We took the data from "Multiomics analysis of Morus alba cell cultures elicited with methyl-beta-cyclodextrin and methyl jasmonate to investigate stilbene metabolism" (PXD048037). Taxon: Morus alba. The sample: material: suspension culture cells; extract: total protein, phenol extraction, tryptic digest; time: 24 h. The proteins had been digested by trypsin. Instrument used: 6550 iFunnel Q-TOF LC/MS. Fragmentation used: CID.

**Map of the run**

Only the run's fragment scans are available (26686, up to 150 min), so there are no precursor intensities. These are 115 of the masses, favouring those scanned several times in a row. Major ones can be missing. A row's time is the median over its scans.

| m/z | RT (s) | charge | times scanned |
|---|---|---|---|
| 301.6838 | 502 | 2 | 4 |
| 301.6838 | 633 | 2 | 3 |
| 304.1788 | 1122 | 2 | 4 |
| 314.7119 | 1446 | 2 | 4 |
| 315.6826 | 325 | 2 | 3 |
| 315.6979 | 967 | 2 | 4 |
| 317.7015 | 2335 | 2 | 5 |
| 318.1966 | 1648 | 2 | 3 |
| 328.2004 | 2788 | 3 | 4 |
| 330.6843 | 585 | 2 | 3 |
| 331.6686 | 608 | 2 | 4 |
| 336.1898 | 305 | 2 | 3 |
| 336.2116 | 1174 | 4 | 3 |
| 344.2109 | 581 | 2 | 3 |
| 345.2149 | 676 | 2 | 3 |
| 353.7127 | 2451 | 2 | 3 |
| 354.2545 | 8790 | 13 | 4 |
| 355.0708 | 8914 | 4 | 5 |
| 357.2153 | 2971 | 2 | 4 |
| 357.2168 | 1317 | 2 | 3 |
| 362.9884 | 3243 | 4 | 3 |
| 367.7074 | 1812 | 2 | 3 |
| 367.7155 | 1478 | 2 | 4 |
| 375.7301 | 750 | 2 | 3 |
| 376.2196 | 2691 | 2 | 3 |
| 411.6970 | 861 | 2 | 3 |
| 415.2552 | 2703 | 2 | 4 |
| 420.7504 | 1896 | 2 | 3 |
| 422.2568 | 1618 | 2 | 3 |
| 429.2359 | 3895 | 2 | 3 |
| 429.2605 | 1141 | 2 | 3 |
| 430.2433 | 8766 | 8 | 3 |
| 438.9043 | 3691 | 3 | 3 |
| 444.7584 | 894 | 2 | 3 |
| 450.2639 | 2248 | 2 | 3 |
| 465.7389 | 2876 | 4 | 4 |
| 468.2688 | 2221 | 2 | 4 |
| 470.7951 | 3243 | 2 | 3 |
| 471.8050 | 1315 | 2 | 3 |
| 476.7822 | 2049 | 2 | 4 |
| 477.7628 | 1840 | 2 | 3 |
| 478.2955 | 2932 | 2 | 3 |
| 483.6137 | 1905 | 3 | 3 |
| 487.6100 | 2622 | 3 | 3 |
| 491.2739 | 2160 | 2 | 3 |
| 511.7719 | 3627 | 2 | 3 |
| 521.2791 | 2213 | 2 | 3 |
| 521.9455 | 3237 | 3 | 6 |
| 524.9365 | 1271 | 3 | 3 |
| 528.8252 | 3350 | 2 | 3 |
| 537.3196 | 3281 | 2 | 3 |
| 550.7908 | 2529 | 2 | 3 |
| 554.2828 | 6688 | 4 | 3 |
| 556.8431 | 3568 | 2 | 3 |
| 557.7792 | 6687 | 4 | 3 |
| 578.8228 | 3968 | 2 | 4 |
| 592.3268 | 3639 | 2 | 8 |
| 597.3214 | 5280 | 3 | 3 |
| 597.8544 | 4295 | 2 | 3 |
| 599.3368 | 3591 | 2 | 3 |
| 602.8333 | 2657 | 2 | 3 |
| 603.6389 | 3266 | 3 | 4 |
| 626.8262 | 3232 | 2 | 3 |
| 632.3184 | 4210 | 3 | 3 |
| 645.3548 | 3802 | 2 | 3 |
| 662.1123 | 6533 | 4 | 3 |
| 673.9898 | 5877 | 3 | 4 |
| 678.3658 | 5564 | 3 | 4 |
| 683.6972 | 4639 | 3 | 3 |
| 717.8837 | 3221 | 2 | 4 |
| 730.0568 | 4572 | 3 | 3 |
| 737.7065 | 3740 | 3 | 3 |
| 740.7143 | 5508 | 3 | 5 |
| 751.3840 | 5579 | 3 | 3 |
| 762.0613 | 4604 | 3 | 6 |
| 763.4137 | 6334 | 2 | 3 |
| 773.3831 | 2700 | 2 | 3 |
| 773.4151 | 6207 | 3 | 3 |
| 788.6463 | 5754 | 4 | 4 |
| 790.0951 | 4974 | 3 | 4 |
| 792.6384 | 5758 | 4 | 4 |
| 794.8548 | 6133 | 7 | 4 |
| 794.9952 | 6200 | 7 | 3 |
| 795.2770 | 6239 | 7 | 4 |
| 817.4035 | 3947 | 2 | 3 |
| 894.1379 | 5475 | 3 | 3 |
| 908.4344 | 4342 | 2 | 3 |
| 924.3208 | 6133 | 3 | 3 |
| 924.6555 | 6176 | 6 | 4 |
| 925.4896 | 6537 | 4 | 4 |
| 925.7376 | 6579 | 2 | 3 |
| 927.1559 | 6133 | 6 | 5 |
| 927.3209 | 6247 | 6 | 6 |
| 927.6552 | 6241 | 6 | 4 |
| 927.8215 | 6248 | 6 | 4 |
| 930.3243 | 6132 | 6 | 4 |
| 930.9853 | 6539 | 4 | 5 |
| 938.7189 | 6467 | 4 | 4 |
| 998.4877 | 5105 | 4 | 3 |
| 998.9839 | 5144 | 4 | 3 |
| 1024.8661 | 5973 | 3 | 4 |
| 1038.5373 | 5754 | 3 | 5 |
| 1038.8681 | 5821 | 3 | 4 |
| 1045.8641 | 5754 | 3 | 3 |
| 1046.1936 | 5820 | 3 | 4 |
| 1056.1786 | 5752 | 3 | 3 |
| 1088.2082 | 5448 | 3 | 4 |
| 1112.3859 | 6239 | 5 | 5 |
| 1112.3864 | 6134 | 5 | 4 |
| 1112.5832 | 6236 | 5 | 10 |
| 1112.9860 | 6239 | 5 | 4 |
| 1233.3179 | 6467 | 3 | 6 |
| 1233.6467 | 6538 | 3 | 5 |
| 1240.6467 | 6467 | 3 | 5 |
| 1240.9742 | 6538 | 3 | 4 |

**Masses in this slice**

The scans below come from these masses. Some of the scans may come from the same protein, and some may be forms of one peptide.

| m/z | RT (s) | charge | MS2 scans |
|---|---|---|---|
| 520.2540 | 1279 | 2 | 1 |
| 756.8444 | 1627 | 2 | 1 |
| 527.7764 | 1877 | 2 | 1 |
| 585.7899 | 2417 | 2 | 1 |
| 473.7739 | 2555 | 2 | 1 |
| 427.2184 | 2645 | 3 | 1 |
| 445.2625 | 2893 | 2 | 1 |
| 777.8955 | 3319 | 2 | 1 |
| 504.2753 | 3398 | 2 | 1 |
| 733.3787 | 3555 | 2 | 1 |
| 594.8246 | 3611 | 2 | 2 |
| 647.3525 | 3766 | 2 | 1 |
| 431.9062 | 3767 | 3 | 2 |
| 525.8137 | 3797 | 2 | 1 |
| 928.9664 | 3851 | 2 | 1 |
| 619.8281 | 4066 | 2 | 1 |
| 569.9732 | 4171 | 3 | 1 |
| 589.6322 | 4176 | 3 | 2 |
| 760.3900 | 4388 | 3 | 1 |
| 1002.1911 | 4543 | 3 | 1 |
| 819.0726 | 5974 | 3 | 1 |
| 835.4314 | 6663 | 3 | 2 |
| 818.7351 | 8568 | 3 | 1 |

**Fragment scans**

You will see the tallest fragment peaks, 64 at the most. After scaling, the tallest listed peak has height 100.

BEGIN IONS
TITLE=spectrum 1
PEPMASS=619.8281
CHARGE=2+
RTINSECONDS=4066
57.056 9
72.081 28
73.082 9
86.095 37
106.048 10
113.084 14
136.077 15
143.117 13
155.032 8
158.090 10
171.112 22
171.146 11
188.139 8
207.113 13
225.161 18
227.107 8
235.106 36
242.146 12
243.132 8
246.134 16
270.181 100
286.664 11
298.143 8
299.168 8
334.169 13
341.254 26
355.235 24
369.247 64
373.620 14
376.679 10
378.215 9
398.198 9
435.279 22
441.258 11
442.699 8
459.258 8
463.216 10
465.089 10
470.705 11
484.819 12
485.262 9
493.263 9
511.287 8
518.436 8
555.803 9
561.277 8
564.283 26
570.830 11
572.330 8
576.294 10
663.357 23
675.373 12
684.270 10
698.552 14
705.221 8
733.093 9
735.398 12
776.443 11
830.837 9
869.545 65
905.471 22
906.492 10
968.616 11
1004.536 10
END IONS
Assigned peaks: 564.283 (y4) | 663.357 (y5) | 776.443 (y6) | 905.471 (y7) | 1004.536 (y8) | 235.106 (b2) | 334.169 (b3) | 463.216 (b4) | 576.294 (b5) | 675.373 (b6) | 158.090 (y1-NH3) | 207.113 (a2) | 72.081 (immonium V) | 86.095 (immonium L/I)
ID: SFVEIVFQNR (99%)
Source protein: L-ascorbate oxidase-like protein (L484_014340, W9RW65, Morus notabilis)

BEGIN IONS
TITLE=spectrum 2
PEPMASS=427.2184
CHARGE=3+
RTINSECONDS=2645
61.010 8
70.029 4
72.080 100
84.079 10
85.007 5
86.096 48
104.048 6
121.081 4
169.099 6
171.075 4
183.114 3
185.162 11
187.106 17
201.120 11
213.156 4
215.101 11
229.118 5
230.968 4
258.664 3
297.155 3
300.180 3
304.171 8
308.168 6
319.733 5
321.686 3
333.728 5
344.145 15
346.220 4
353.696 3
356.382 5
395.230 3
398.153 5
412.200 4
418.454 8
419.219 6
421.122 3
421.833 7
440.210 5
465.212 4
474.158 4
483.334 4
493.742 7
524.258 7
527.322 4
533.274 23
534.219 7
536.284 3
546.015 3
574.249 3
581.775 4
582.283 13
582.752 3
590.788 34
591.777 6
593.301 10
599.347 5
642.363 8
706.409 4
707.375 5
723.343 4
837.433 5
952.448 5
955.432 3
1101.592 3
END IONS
Assigned peaks: 395.230 (y3) | 837.433 (y7) | 419.219 (y7++) | 952.448 (y8) | 590.788 (y10++) | 213.156 (b2) | 581.775 (y10-H2O++) | 582.283 (y10-NH3++) | 185.162 (a2) | 187.106 (int. DV-CO) | 215.101 (int. DV) | 229.118 (int. ID) | 344.145 (int. IDD) | 72.080 (immonium V) | 84.079 (immonium K-NH3) | 86.096 (immonium L/I)
ID: VIDDVLDDFTK (40%)
Source protein: Protein FLOWERING LOCUS T (L484_017860, W9S048, Morus notabilis), if the peptide is right

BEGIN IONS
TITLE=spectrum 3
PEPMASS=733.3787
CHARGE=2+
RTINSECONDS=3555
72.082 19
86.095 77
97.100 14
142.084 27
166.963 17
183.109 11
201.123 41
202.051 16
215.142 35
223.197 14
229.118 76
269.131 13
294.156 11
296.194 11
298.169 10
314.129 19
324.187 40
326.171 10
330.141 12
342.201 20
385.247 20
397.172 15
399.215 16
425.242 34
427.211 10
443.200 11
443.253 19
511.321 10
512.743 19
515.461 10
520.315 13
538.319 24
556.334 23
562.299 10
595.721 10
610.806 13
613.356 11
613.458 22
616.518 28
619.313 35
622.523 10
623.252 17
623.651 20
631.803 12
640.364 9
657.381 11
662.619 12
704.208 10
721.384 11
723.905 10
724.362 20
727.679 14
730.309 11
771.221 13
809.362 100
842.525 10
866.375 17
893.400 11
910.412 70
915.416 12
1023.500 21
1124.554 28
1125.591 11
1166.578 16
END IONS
Assigned peaks: 809.362 (y7) | 910.412 (y8) | 1023.500 (y9) | 1124.554 (y10) | 619.313 (y11++) | 229.118 (b2) | 342.201 (b3) | 443.253 (b4) | 556.334 (b5) | 657.381 (b6) | 893.400 (y8-NH3) | 610.806 (y11-NH3++) | 324.187 (b3-H2O) | 425.242 (b4-H2O) | 538.319 (b5-H2O) | 201.123 (a2) | 724.362 (precursor-H2O++) | 72.082 (immonium V) | 86.095 (immonium L/I)
ID: EVITLTPDTFSDK (75%)
Source protein: Protein disulfide-isomerase 5-1 (L484_014410, W9RN46, Morus notabilis), if the peptide is right

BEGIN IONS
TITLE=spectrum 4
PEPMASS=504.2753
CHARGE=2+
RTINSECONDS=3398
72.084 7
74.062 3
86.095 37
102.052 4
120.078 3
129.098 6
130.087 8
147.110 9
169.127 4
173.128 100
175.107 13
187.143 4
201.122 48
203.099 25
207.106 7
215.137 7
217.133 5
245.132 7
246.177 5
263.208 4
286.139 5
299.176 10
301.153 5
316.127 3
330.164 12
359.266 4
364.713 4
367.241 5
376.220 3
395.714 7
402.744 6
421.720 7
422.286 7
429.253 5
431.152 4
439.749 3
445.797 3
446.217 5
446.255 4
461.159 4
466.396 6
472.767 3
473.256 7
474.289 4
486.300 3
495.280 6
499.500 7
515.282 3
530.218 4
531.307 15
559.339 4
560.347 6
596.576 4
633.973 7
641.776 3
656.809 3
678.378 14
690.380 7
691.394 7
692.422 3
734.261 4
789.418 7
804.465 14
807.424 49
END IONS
Assigned peaks: 147.110 (y1) | 246.177 (y2) | 359.266 (y3) | 474.289 (y4) | 531.307 (y5) | 678.378 (y6) | 807.424 (y7) | 201.122 (b2) | 330.164 (b3) | 130.087 (y1-NH3) | 789.418 (y7-H2O) | 173.128 (a2) | 286.139 (int. GDI) | 86.095 (immonium L/I) | 120.078 (immonium F)
ID: SIEFGDIVK (99%)
Source protein: fumarate hydratase (L484_007482, W9RTY2, Morus notabilis)

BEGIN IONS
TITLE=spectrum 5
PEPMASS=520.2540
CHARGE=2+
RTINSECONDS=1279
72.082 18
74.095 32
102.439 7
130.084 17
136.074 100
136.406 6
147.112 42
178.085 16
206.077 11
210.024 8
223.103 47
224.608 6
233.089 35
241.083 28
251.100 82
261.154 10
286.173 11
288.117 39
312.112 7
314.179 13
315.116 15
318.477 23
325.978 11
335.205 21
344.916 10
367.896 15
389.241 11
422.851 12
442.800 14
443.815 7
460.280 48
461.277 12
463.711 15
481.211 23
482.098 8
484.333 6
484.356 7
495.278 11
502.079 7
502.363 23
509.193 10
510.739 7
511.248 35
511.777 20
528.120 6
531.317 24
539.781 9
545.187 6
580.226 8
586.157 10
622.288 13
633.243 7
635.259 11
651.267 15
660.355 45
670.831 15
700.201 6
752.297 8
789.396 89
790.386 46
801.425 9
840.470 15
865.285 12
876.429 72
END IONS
Assigned peaks: 147.112 (y1) | 389.241 (y3) | 460.280 (y4) | 531.317 (y5) | 660.355 (y6) | 789.396 (y7) | 876.429 (y8) | 251.100 (b2) | 509.193 (b4) | 580.226 (b5) | 651.267 (b6) | 130.084 (y1-NH3) | 233.089 (b2-H2O) | 633.243 (b6-H2O) | 223.103 (a2) | 511.248 (precursor-H2O++) | 136.074 (immonium Y)
ID: YSEEAAELK (99%)
Source protein: transketolase (L484_025582, W9RGS5, Morus notabilis)

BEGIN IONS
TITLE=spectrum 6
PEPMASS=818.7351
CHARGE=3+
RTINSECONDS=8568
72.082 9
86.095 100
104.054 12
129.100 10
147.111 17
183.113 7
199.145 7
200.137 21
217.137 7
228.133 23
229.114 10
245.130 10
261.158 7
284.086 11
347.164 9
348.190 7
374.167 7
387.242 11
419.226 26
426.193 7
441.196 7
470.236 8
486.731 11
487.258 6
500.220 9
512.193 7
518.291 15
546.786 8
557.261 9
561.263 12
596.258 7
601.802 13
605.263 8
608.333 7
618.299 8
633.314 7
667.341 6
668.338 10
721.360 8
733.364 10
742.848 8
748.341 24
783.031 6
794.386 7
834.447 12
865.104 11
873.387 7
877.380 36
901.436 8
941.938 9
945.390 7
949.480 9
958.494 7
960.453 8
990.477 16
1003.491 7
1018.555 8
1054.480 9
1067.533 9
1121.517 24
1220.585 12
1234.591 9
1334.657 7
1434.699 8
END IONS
Assigned peaks: 147.111 (y1) | 261.158 (y2) | 348.190 (y3) | 419.226 (y4) | 518.291 (y5) | 633.314 (y6) | 748.341 (y7) | 877.380 (y8) | 990.477 (y9) | 1121.517 (y10) | 561.263 (y10++) | 1234.591 (y11) | 1434.699 (y13) | 228.133 (b2) | 721.360 (b6) | 834.447 (b7) | 949.480 (b8) | 1220.585 (b11) | 486.731 (y9-H2O++) | 557.261 (b5-NH3) | 1003.491 (b9-NH3) | 200.137 (a2) | 217.137 (int. IM-CO) | 245.130 (int. IM) | 487.258 (int. EIML) | 72.082 (immonium V) | 86.095 (immonium L/I) | 104.054 (immonium M)
ID: NIFQAFIDAAEIMLEDDVASNK (99%)
Source protein: Methylthioribose-1-phosphate isomerase (L484_027414, W9QSI1, Morus notabilis)

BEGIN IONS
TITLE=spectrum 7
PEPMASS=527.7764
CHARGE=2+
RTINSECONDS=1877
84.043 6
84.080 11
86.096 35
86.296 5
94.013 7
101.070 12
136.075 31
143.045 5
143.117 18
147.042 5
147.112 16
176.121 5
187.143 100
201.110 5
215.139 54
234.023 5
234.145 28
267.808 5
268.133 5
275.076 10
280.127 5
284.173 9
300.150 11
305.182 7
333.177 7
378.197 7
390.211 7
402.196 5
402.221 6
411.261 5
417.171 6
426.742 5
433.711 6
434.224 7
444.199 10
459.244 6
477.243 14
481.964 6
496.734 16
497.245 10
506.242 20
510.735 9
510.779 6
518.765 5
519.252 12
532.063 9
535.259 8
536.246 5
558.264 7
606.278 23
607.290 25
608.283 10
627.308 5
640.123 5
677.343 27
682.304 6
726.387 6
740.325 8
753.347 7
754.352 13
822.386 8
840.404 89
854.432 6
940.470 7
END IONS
Assigned peaks: 147.112 (y1) | 234.145 (y2) | 677.343 (y6) | 840.404 (y7) | 477.243 (y8++) | 215.139 (b2) | 378.197 (b3) | 822.386 (y7-H2O) | 187.143 (a2) | 518.765 (precursor-H2O++) | 519.252 (precursor-NH3++) | 84.080 (immonium K-NH3) | 86.096 (immonium L/I) | 136.075 (immonium Y)
ID: TLYNTLDSK (99%)
Source protein: fumarate hydratase (L484_007482, W9RTY2, Morus notabilis)

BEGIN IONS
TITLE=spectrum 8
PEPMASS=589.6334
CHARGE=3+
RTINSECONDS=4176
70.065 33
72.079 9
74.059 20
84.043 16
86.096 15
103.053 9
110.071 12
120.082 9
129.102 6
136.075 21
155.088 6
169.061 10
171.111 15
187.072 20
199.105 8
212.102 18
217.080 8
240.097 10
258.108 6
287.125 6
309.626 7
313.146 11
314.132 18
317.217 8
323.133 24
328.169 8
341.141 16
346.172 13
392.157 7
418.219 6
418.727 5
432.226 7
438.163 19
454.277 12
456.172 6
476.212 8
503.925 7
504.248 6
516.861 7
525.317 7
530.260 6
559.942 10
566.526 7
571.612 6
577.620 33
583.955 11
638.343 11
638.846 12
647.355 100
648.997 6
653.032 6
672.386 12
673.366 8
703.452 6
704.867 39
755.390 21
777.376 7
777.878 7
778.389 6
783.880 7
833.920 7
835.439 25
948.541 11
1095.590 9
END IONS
Assigned peaks: 74.059 (y1++) | 317.217 (y3) | 454.277 (y4) | 525.317 (y5) | 672.386 (y6) | 835.439 (y7) | 418.219 (y7++) | 948.541 (y8) | 1095.590 (y9) | 647.355 (y11++) | 704.867 (y12++) | 755.390 (y13++) | 187.072 (b2) | 258.108 (b3) | 129.102 (y1-H2O) | 638.343 (y11-H2O++) | 638.846 (y11-NH3++) | 169.061 (b2-H2O) | 240.097 (b3-H2O) | 341.141 (b4-H2O) | 456.172 (b5-H2O) | 583.955 (precursor-NH3+++) | 171.111 (int. GL) | 217.080 (int. TD) | 314.132 (int. TDP) | 70.065 (immonium P) | 86.096 (immonium L/I) | 110.071 (immonium H) | 120.082 (immonium F) | 136.075 (immonium Y)
ID: EGATDPTFIYFAHGLK (99%)
Source protein: Translationally-controlled tumor protein homolog (L484_023512, W9RVE9, Morus notabilis)

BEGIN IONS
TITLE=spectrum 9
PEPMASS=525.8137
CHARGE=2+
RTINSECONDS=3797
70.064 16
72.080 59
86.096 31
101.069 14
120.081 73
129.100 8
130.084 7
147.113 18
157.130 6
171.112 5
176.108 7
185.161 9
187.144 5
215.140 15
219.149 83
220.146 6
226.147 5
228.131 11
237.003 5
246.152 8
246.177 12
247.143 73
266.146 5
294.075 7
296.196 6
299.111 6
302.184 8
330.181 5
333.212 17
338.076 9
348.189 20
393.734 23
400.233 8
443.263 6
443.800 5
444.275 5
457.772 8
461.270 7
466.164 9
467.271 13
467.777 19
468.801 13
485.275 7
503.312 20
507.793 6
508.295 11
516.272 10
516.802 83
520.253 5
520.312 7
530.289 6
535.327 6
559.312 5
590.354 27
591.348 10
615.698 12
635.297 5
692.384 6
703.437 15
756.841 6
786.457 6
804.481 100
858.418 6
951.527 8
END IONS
Assigned peaks: 147.113 (y1) | 246.177 (y2) | 333.212 (y3) | 503.312 (y5) | 590.354 (y6) | 703.437 (y7) | 804.481 (y8) | 247.143 (b2) | 348.189 (b3) | 461.270 (b4) | 129.100 (y1-H2O) | 130.084 (y1-NH3) | 786.457 (y8-H2O) | 393.734 (y8-H2O++) | 467.271 (y9-H2O++) | 330.181 (b3-H2O) | 443.263 (b4-H2O) | 530.289 (b5-H2O) | 219.149 (a2) | 516.802 (precursor-H2O++) | 171.112 (int. GL) | 187.144 (int. TL-CO) | 215.140 (int. TL) | 72.080 (immonium V) | 86.096 (immonium L/I) | 120.081 (immonium F)
ID: VFTLSGLSVK (99%)
Source protein: Aspartate aminotransferase (L484_007268, W9S171, Morus notabilis)

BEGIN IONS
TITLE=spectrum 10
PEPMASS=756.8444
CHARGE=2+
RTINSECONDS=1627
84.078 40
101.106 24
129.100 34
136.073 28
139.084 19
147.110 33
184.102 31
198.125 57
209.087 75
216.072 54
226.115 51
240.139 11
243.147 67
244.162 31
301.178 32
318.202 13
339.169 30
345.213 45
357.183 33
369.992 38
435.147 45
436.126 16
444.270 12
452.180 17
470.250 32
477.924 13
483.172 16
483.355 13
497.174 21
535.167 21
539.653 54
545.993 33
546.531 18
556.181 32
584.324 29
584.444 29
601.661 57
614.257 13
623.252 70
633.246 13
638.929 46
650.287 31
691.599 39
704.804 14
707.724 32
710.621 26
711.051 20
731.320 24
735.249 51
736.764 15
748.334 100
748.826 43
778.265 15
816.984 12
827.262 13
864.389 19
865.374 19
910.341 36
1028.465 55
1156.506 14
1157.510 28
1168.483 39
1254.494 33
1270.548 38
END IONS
Assigned peaks: 147.110 (y1) | 244.162 (y2) | 345.213 (y3) | 864.389 (y7) | 1156.506 (y9) | 1270.548 (y10) | 243.147 (b2) | 357.183 (b3) | 1168.483 (b9) | 226.115 (b2-NH3) | 748.334 (precursor-NH3++) | 101.106 (immonium K) | 136.073 (immonium Y)
ID: NKNEYC(cam)MEVTPK (99%)
Source protein: UTP--glucose-1-phosphate uridylyltransferase (L484_007784, W9S3E1, Morus notabilis)

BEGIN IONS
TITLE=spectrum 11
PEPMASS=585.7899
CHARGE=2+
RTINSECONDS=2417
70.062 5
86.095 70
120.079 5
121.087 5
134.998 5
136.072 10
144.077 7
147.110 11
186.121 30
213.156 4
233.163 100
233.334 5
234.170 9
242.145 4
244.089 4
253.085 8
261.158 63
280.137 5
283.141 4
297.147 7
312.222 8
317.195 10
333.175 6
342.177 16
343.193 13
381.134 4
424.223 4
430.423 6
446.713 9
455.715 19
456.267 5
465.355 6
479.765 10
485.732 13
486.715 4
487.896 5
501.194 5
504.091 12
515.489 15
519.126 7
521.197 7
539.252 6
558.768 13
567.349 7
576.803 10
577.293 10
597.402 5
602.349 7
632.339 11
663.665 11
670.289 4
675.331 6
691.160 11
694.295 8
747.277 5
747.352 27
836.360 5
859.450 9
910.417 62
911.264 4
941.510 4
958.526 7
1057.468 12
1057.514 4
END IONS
Assigned peaks: none
ID: unidentified

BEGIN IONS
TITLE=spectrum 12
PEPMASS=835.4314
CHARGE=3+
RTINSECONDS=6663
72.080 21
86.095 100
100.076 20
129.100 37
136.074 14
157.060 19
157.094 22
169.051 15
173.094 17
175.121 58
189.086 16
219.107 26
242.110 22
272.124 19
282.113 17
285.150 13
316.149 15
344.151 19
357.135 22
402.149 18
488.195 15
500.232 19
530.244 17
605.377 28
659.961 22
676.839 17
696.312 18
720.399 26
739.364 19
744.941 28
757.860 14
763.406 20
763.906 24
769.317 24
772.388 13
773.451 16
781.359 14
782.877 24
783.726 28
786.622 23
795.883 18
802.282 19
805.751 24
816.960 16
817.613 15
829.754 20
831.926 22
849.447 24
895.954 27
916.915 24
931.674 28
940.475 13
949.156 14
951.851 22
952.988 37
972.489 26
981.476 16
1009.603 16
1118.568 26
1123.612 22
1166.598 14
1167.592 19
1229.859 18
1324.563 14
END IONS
Assigned peaks: 175.121 (y1) | 605.377 (y5) | 720.399 (y6) | 849.447 (y7) | 895.954 (y15++) | 1166.598 (y20++) | 173.094 (b2) | 242.110 (b3-H2O) | 357.135 (b4-H2O) | 829.754 (precursor-NH3+++) | 316.149 (int. SDL) | 72.080 (immonium V) | 86.095 (immonium L/I) | 136.074 (immonium Y)
ID: ATSDLLLVQSDLYTLEDGFIIR plus a sodium ion in place of a proton (+21.982 Da), site not determined (40%)
Source protein: UTP--glucose-1-phosphate uridylyltransferase (L484_007784, W9S3E1, Morus notabilis), if the peptide is right

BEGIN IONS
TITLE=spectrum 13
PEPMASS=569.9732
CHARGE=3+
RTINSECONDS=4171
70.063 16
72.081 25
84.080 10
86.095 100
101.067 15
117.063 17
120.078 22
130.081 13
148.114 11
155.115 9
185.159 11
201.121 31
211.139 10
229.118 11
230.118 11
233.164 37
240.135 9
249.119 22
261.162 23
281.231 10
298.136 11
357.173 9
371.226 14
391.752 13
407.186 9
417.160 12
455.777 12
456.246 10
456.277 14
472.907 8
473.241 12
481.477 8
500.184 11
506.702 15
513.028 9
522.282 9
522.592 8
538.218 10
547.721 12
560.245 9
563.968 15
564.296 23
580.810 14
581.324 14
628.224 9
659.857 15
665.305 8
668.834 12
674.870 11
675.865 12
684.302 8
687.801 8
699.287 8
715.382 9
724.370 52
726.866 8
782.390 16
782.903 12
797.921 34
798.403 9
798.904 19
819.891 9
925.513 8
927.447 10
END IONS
Assigned peaks: 580.810 (y10++) | 659.857 (y12++) | 724.370 (y13++) | 797.921 (y14++) | 261.162 (b2) | 715.382 (y13-H2O++) | 233.164 (a2) | 563.968 (precursor-H2O+++) | 564.296 (precursor-NH3+++) | 70.063 (immonium P) | 84.080 (immonium K-NH3) | 86.095 (immonium L/I)
ID: LFEGTPEQMLSSLKK (90%)
Source protein: hydroxyacylglutathione hydrolase (L484_016149, W9QKZ5, Morus notabilis)

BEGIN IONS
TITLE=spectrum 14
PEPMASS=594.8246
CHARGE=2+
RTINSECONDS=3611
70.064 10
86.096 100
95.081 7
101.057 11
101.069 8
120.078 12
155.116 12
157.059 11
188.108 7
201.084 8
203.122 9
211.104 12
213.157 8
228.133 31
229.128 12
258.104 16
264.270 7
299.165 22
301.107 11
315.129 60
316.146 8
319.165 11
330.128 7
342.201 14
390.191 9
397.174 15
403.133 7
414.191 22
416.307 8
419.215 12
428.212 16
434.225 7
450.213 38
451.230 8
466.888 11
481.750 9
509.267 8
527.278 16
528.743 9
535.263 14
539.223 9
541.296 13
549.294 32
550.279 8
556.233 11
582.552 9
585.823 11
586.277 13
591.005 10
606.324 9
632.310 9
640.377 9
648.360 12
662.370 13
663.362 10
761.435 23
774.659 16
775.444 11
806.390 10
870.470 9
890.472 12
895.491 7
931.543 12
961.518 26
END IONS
Assigned peaks: 450.213 (y4) | 662.370 (y6) | 775.444 (y7) | 890.472 (y8) | 961.518 (y9) | 228.133 (b2) | 414.191 (b4) | 527.278 (b5) | 640.377 (b6) | 870.470 (b8) | 211.104 (b2-NH3) | 397.174 (b4-NH3) | 509.267 (b5-H2O) | 585.823 (precursor-H2O++) | 342.201 (int. DLL) | 86.096 (immonium L/I)
ID: LNADLLVMGSR (99%)
Source protein: Universal stress protein A-like protein (L484_007710, W9SLX9, Morus notabilis)

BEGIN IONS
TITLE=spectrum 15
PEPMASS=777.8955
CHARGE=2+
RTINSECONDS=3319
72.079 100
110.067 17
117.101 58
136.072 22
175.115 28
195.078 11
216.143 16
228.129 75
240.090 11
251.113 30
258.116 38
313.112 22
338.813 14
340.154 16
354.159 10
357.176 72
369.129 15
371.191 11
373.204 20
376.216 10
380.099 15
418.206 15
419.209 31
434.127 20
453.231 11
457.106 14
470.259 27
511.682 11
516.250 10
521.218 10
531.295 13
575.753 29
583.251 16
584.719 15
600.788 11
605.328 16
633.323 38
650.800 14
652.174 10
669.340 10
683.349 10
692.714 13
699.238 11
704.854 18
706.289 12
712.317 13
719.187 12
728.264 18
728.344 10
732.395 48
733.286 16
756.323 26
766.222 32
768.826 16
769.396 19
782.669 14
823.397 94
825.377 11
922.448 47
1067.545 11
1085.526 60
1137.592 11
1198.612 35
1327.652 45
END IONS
Assigned peaks: 418.206 (y3) | 531.295 (y4) | 823.397 (y6) | 922.448 (y7) | 1085.526 (y8) | 1198.612 (y9) | 1327.652 (y10) | 357.176 (b3) | 470.259 (b4) | 633.323 (b5) | 732.395 (b6) | 1137.592 (b9) | 340.154 (b3-NH3) | 453.231 (b4-NH3) | 605.328 (a5) | 371.191 (int. QEL) | 72.079 (immonium V)
ID: VQELYVYEINER (99%)
Source protein: allene-oxide cyclase (L484_008669, W9SBB1, Morus notabilis)

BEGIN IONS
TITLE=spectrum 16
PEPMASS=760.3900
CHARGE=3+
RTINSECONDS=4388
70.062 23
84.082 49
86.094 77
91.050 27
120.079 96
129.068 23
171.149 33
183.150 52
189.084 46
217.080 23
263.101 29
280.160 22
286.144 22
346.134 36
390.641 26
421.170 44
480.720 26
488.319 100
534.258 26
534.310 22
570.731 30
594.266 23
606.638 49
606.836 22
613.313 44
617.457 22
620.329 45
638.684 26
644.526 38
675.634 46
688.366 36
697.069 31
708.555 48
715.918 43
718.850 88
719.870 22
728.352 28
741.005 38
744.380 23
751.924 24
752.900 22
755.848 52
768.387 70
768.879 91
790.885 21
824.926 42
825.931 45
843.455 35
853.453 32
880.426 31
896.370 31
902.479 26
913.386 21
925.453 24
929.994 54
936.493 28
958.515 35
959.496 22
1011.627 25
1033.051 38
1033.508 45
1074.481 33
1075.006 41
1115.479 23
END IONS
Assigned peaks: 718.850 (y12++) | 768.387 (y13++) | 824.926 (y14++) | 929.994 (y16++) | 958.515 (y17++) | 688.366 (y18+++) | 217.080 (b2) | 421.170 (b4) | 744.380 (b7) | 843.455 (b8) | 346.134 (b3-H2O) | 189.084 (a2) | 70.062 (immonium P) | 84.082 (immonium K-NH3) | 86.094 (immonium L/I) | 120.079 (immonium F)
ID: DTFGPILVPSDKYWGAQTQR (90%)
Source protein: fumarate hydratase (L484_007482, W9RTY2, Morus notabilis)

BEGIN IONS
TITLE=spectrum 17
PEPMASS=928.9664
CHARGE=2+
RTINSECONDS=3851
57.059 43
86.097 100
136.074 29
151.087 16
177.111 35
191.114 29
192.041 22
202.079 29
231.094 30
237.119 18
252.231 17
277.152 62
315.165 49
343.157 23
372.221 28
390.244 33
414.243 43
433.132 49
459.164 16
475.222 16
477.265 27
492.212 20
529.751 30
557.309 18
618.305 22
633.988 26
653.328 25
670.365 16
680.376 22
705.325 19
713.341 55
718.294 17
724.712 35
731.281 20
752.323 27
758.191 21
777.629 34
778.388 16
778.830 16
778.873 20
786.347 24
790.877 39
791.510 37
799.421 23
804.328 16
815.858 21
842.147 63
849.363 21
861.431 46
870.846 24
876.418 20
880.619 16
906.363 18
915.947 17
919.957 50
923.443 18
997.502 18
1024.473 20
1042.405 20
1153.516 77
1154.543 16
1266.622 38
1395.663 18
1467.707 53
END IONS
Assigned peaks: 618.305 (y5) | 861.431 (y8) | 1153.516 (y10) | 1266.622 (y11) | 1467.707 (y13) | 277.152 (b2) | 390.244 (b3) | 477.265 (b4) | 372.221 (b3-H2O) | 919.957 (precursor-H2O++) | 315.165 (int. ISN) | 86.097 (immonium L/I) | 136.074 (immonium Y)
ID: LYISNLEYGVSNEDIK (90%)
Source protein: RNA and export factor-binding protein 2 (L484_001844, W9QZL4, Morus notabilis)

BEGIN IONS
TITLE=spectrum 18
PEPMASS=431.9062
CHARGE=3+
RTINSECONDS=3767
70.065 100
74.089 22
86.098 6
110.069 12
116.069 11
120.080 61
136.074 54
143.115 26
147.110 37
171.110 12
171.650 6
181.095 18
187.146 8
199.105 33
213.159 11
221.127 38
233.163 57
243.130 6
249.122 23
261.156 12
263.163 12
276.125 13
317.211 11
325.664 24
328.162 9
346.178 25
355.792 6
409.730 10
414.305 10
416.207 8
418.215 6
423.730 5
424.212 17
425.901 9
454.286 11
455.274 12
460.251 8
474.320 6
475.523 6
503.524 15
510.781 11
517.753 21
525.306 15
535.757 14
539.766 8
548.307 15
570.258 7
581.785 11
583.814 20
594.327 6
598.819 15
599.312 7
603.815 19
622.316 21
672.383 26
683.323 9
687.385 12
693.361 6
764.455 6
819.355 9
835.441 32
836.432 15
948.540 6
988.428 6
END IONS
Against scan 8, this peptide measures about 473.18 Da lighter. The peaks in common include scan 8's y3, y4, y5, y6, y7 and y8.
Assigned peaks: 147.110 (y1) | 317.211 (y3) | 454.286 (y4) | 525.306 (y5) | 263.163 (y5++) | 672.383 (y6) | 835.441 (y7) | 948.540 (y8) | 548.307 (y9++) | 598.819 (y10++) | 199.105 (b2) | 346.178 (b3) | 622.316 (b5) | 517.753 (b9++) | 181.095 (b2-H2O) | 328.162 (b3-H2O) | 171.110 (a2) | 594.327 (a5) | 425.901 (precursor-H2O+++) | 221.127 (int. TF-CO) | 233.163 (int. FI-CO) | 249.122 (int. TF) | 261.156 (int. FI) | 70.065 (immonium P) | 86.098 (immonium L/I) | 110.069 (immonium H) | 120.080 (immonium F) | 136.074 (immonium Y)
ID: PTFIYFAHGLK (99%)
Source protein: Translationally-controlled tumor protein homolog (L484_023512, W9RVE9, Morus notabilis)

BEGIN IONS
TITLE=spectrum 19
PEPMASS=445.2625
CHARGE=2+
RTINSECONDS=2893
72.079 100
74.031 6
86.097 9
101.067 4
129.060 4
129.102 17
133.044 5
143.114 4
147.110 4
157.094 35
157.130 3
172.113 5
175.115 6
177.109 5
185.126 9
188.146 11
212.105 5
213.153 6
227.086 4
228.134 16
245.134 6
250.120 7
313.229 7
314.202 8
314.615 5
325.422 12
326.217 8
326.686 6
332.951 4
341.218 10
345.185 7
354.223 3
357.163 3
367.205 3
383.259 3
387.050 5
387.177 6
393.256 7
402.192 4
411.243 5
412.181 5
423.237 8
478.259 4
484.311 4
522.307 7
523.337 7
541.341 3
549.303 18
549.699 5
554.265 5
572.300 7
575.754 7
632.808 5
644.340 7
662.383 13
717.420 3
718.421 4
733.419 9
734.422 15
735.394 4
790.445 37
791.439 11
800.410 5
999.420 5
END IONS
Assigned peaks: 147.110 (y1) | 250.120 (y2) | 549.303 (y5) | 662.383 (y6) | 733.419 (y7) | 790.445 (y8) | 157.094 (b2) | 228.134 (b3) | 341.218 (b4) | 541.341 (b6) | 129.102 (a2) | 185.126 (int. AL) | 72.079 (immonium V) | 86.097 (immonium L/I)
ID: VGALSIVCK (99%)
Source protein: Aspartate aminotransferase (L484_007268, W9S171, Morus notabilis)

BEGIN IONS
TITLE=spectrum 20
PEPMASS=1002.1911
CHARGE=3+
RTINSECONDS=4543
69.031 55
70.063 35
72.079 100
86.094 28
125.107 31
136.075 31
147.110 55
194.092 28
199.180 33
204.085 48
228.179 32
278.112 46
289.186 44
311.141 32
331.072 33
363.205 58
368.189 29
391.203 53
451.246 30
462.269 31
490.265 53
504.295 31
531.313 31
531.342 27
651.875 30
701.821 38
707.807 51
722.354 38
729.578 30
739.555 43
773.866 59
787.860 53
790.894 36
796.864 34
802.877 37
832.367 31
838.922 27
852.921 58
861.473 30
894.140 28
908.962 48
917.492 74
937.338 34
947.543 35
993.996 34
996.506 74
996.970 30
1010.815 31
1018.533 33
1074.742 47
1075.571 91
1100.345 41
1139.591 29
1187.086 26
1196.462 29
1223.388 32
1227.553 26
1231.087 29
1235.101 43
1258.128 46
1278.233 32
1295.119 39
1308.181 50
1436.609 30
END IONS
Assigned peaks: 147.110 (y1) | 289.186 (y3) | 531.313 (y5) | 917.492 (y9) | 1018.533 (y10) | 1075.571 (y11) | 1258.128 (y25++) | 278.112 (b3) | 391.203 (b4) | 490.265 (b5) | 908.962 (b18++) | 993.996 (b20++) | 462.269 (a5) | 996.506 (precursor-NH3+++) | 70.063 (immonium P) | 72.079 (immonium V) | 86.094 (immonium L/I) | 136.075 (immonium Y)
ID: GGYIVSDNSSGNKPDVILIGTGSELEIAAK (90%)
Source protein: transketolase (L484_025582, W9RGS5, Morus notabilis)

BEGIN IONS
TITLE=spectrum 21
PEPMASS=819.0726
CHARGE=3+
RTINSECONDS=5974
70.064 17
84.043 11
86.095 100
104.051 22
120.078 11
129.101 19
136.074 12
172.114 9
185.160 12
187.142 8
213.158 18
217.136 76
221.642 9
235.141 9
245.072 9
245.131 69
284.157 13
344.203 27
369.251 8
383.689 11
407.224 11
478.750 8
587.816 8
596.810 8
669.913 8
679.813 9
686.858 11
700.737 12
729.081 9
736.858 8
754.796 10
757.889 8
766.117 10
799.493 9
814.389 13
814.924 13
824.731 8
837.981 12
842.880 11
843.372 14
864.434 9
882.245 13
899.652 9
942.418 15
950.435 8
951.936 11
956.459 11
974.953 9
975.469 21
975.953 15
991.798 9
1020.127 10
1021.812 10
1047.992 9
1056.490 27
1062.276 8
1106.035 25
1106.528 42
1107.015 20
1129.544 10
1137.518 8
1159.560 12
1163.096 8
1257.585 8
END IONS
Assigned peaks: 407.224 (y3) | 843.372 (y7) | 956.459 (y8) | 974.953 (y17++) | 1056.490 (y18++) | 1106.035 (y19++) | 245.131 (b2) | 344.203 (b3) | 1257.585 (b11) | 129.101 (y1-H2O) | 1047.992 (y18-NH3++) | 217.136 (a2) | 213.158 (int. LV) | 70.064 (immonium P) | 84.043 (immonium E-H2O) | 86.095 (immonium L/I) | 104.051 (immonium M) | 120.078 (immonium F) | 136.074 (immonium Y) | 1106.528 (y19++ isotope)
ID: MLVYQDLLSGDELLSDSFPYK, carrying a sodium ion in place of a proton (+21.982 Da) at an undetermined site (30%)
Source protein: Translationally-controlled tumor protein homolog (L484_023512, W9RVE9, Morus notabilis), if the peptide is right

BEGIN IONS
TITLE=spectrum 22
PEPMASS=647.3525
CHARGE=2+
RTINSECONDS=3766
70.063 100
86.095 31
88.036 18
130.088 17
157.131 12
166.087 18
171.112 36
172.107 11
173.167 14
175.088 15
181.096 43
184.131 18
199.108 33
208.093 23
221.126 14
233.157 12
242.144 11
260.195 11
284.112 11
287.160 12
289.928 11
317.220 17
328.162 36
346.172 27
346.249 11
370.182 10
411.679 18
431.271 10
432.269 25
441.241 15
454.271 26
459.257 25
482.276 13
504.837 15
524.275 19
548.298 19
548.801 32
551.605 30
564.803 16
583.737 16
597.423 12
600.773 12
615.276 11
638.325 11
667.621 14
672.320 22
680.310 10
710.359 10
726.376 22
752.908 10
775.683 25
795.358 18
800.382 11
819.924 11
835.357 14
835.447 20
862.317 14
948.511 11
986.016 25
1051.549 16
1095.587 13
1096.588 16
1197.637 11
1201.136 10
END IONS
Same neutral mass as scan 18, in a different charge state and at about the same time. Recurring here: scan 18's b2, b3, y3, y7 and y9++.
Assigned peaks: 260.195 (y2) | 317.220 (y3) | 454.271 (y4) | 835.447 (y7) | 948.511 (y8) | 1095.587 (y9) | 548.298 (y9++) | 199.108 (b2) | 346.172 (b3) | 459.257 (b4) | 130.088 (y1-NH3) | 181.096 (b2-H2O) | 328.162 (b3-H2O) | 441.241 (b4-H2O) | 171.112 (a2) | 70.063 (immonium P) | 86.095 (immonium L/I) | 1096.588 (y9 isotope)
ID: PTFIYFAHGLK (99%)
Source protein: Translationally-controlled tumor protein homolog (L484_023512, W9RVE9, Morus notabilis)

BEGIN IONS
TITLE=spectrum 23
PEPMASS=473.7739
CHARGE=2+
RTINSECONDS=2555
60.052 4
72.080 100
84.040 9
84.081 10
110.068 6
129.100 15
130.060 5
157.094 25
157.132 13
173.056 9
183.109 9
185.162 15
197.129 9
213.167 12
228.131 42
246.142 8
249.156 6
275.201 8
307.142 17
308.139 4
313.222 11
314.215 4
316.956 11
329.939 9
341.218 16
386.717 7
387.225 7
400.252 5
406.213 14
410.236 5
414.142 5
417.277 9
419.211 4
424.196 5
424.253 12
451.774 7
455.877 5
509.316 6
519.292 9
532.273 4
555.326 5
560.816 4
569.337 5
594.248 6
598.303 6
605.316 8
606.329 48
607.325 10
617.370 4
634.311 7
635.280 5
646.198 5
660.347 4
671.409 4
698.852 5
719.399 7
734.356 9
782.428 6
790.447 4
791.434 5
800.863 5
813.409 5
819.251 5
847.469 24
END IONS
Compared with scan 19, the neutral mass is about 57.02 Da heavier. Recurring here: that scan's b2, b3 and b4. Moved by the same mass: that scan's y2 to 307.142, y5 to 606.329, y6 to 719.399, y7 to 790.447, y8 to 847.469.
Assigned peaks: 307.142 (y2) | 406.213 (y3) | 519.292 (y4) | 606.329 (y5) | 719.399 (y6) | 790.447 (y7) | 847.469 (y8) | 157.094 (b2) | 228.131 (b3) | 341.218 (b4) | 386.717 (y7-H2O++) | 410.236 (b5-H2O) | 782.428 (b8-H2O) | 129.100 (a2) | 313.222 (a4) | 72.080 (immonium V) | 84.081 (immonium K-NH3)
ID: VGALSIVC(cam)K (99%)
Source protein: Aspartate aminotransferase (L484_007268, W9S171, Morus notabilis)

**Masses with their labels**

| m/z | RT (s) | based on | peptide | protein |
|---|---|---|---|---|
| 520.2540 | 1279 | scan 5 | YSEEAAELK | transketolase (W9RGS5) |
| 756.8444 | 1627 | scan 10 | NKNEYC(cam)MEVTPK | UTP--glucose-1-phosphate uridylyltransferase (W9S3E1) |
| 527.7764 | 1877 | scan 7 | TLYNTLDSK | fumarate hydratase (W9RTY2) |
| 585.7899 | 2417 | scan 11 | no label | - |
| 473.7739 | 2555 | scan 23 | VGALSIVC(cam)K | Aspartate aminotransferase (W9S171) |
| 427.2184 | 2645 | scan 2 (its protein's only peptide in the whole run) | VIDDVLDDFTK (only a guess) | Protein FLOWERING LOCUS T (W9S048), if the peptide is right (rests on one peptide) |
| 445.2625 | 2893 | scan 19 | VGALSIVCK | Aspartate aminotransferase (W9S171) |
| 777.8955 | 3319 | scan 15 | VQELYVYEINER | allene-oxide cyclase (W9SBB1) |
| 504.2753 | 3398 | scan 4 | SIEFGDIVK | fumarate hydratase (W9RTY2) |
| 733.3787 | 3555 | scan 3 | EVITLTPDTFSDK (uncertain) | Protein disulfide-isomerase 5-1 (W9RN46), if the peptide is right |
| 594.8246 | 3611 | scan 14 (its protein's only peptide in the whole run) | LNADLLVMGSR | Universal stress protein A-like protein (W9SLX9) (rests on one peptide) |
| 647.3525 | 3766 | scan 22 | PTFIYFAHGLK | Translationally-controlled tumor protein homolog (W9RVE9) |
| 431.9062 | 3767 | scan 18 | PTFIYFAHGLK | Translationally-controlled tumor protein homolog (W9RVE9) |
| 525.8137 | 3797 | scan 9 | VFTLSGLSVK | Aspartate aminotransferase (W9S171) |
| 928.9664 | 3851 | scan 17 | LYISNLEYGVSNEDIK | RNA and export factor-binding protein 2 (W9QZL4) |
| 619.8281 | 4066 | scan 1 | SFVEIVFQNR | L-ascorbate oxidase-like protein (W9RW65) |
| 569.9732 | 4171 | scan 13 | LFEGTPEQMLSSLKK | hydroxyacylglutathione hydrolase (W9QKZ5) |
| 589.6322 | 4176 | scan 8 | EGATDPTFIYFAHGLK | Translationally-controlled tumor protein homolog (W9RVE9) |
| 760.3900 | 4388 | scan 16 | DTFGPILVPSDKYWGAQTQR | fumarate hydratase (W9RTY2) |
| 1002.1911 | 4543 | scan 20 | GGYIVSDNSSGNKPDVILIGTGSELEIAAK | transketolase (W9RGS5) |
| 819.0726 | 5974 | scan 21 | MLVYQDLLSGDELLSDSFPYK with a sodium ion in place of a proton (+21.982 Da) (unlocalised) (only a guess) | Translationally-controlled tumor protein homolog (W9RVE9), if the peptide is right |
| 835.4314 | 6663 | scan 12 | ATSDLLLVQSDLYTLEDGFIIR plus a sodium ion in place of a proton (+21.982 Da), site not determined (only a guess) | UTP--glucose-1-phosphate uridylyltransferase (W9S3E1), if the peptide is right |
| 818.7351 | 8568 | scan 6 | NIFQAFIDAAEIMLEDDVASNK | Methylthioribose-1-phosphate isomerase (W9QSI1) |

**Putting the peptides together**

- Scans 4, 7 and 16: 3 peptides of fumarate hydratase (L484_007482, W9RTY2, Morus notabilis). These scans cover residues 39-58 and 196-213 of its 494 residues.
- Scans 5 and 20: 2 peptides of transketolase (L484_025582, W9RGS5, Morus notabilis). These scans cover residues 403-411 and 620-649 of its 746 residues.
- Scans 8, 18 and 22: 2 peptides of Translationally-controlled tumor protein homolog (L484_023512, W9RVE9, Morus notabilis). These scans cover residues 149-164 of its 168 residues. Scan 21 may belong here too.
- Scans 9, 19 and 23: 2 peptides of Aspartate aminotransferase (L484_007268, W9S171, Morus notabilis). These scans cover residues 198-207 and 318-326 of its 463 residues.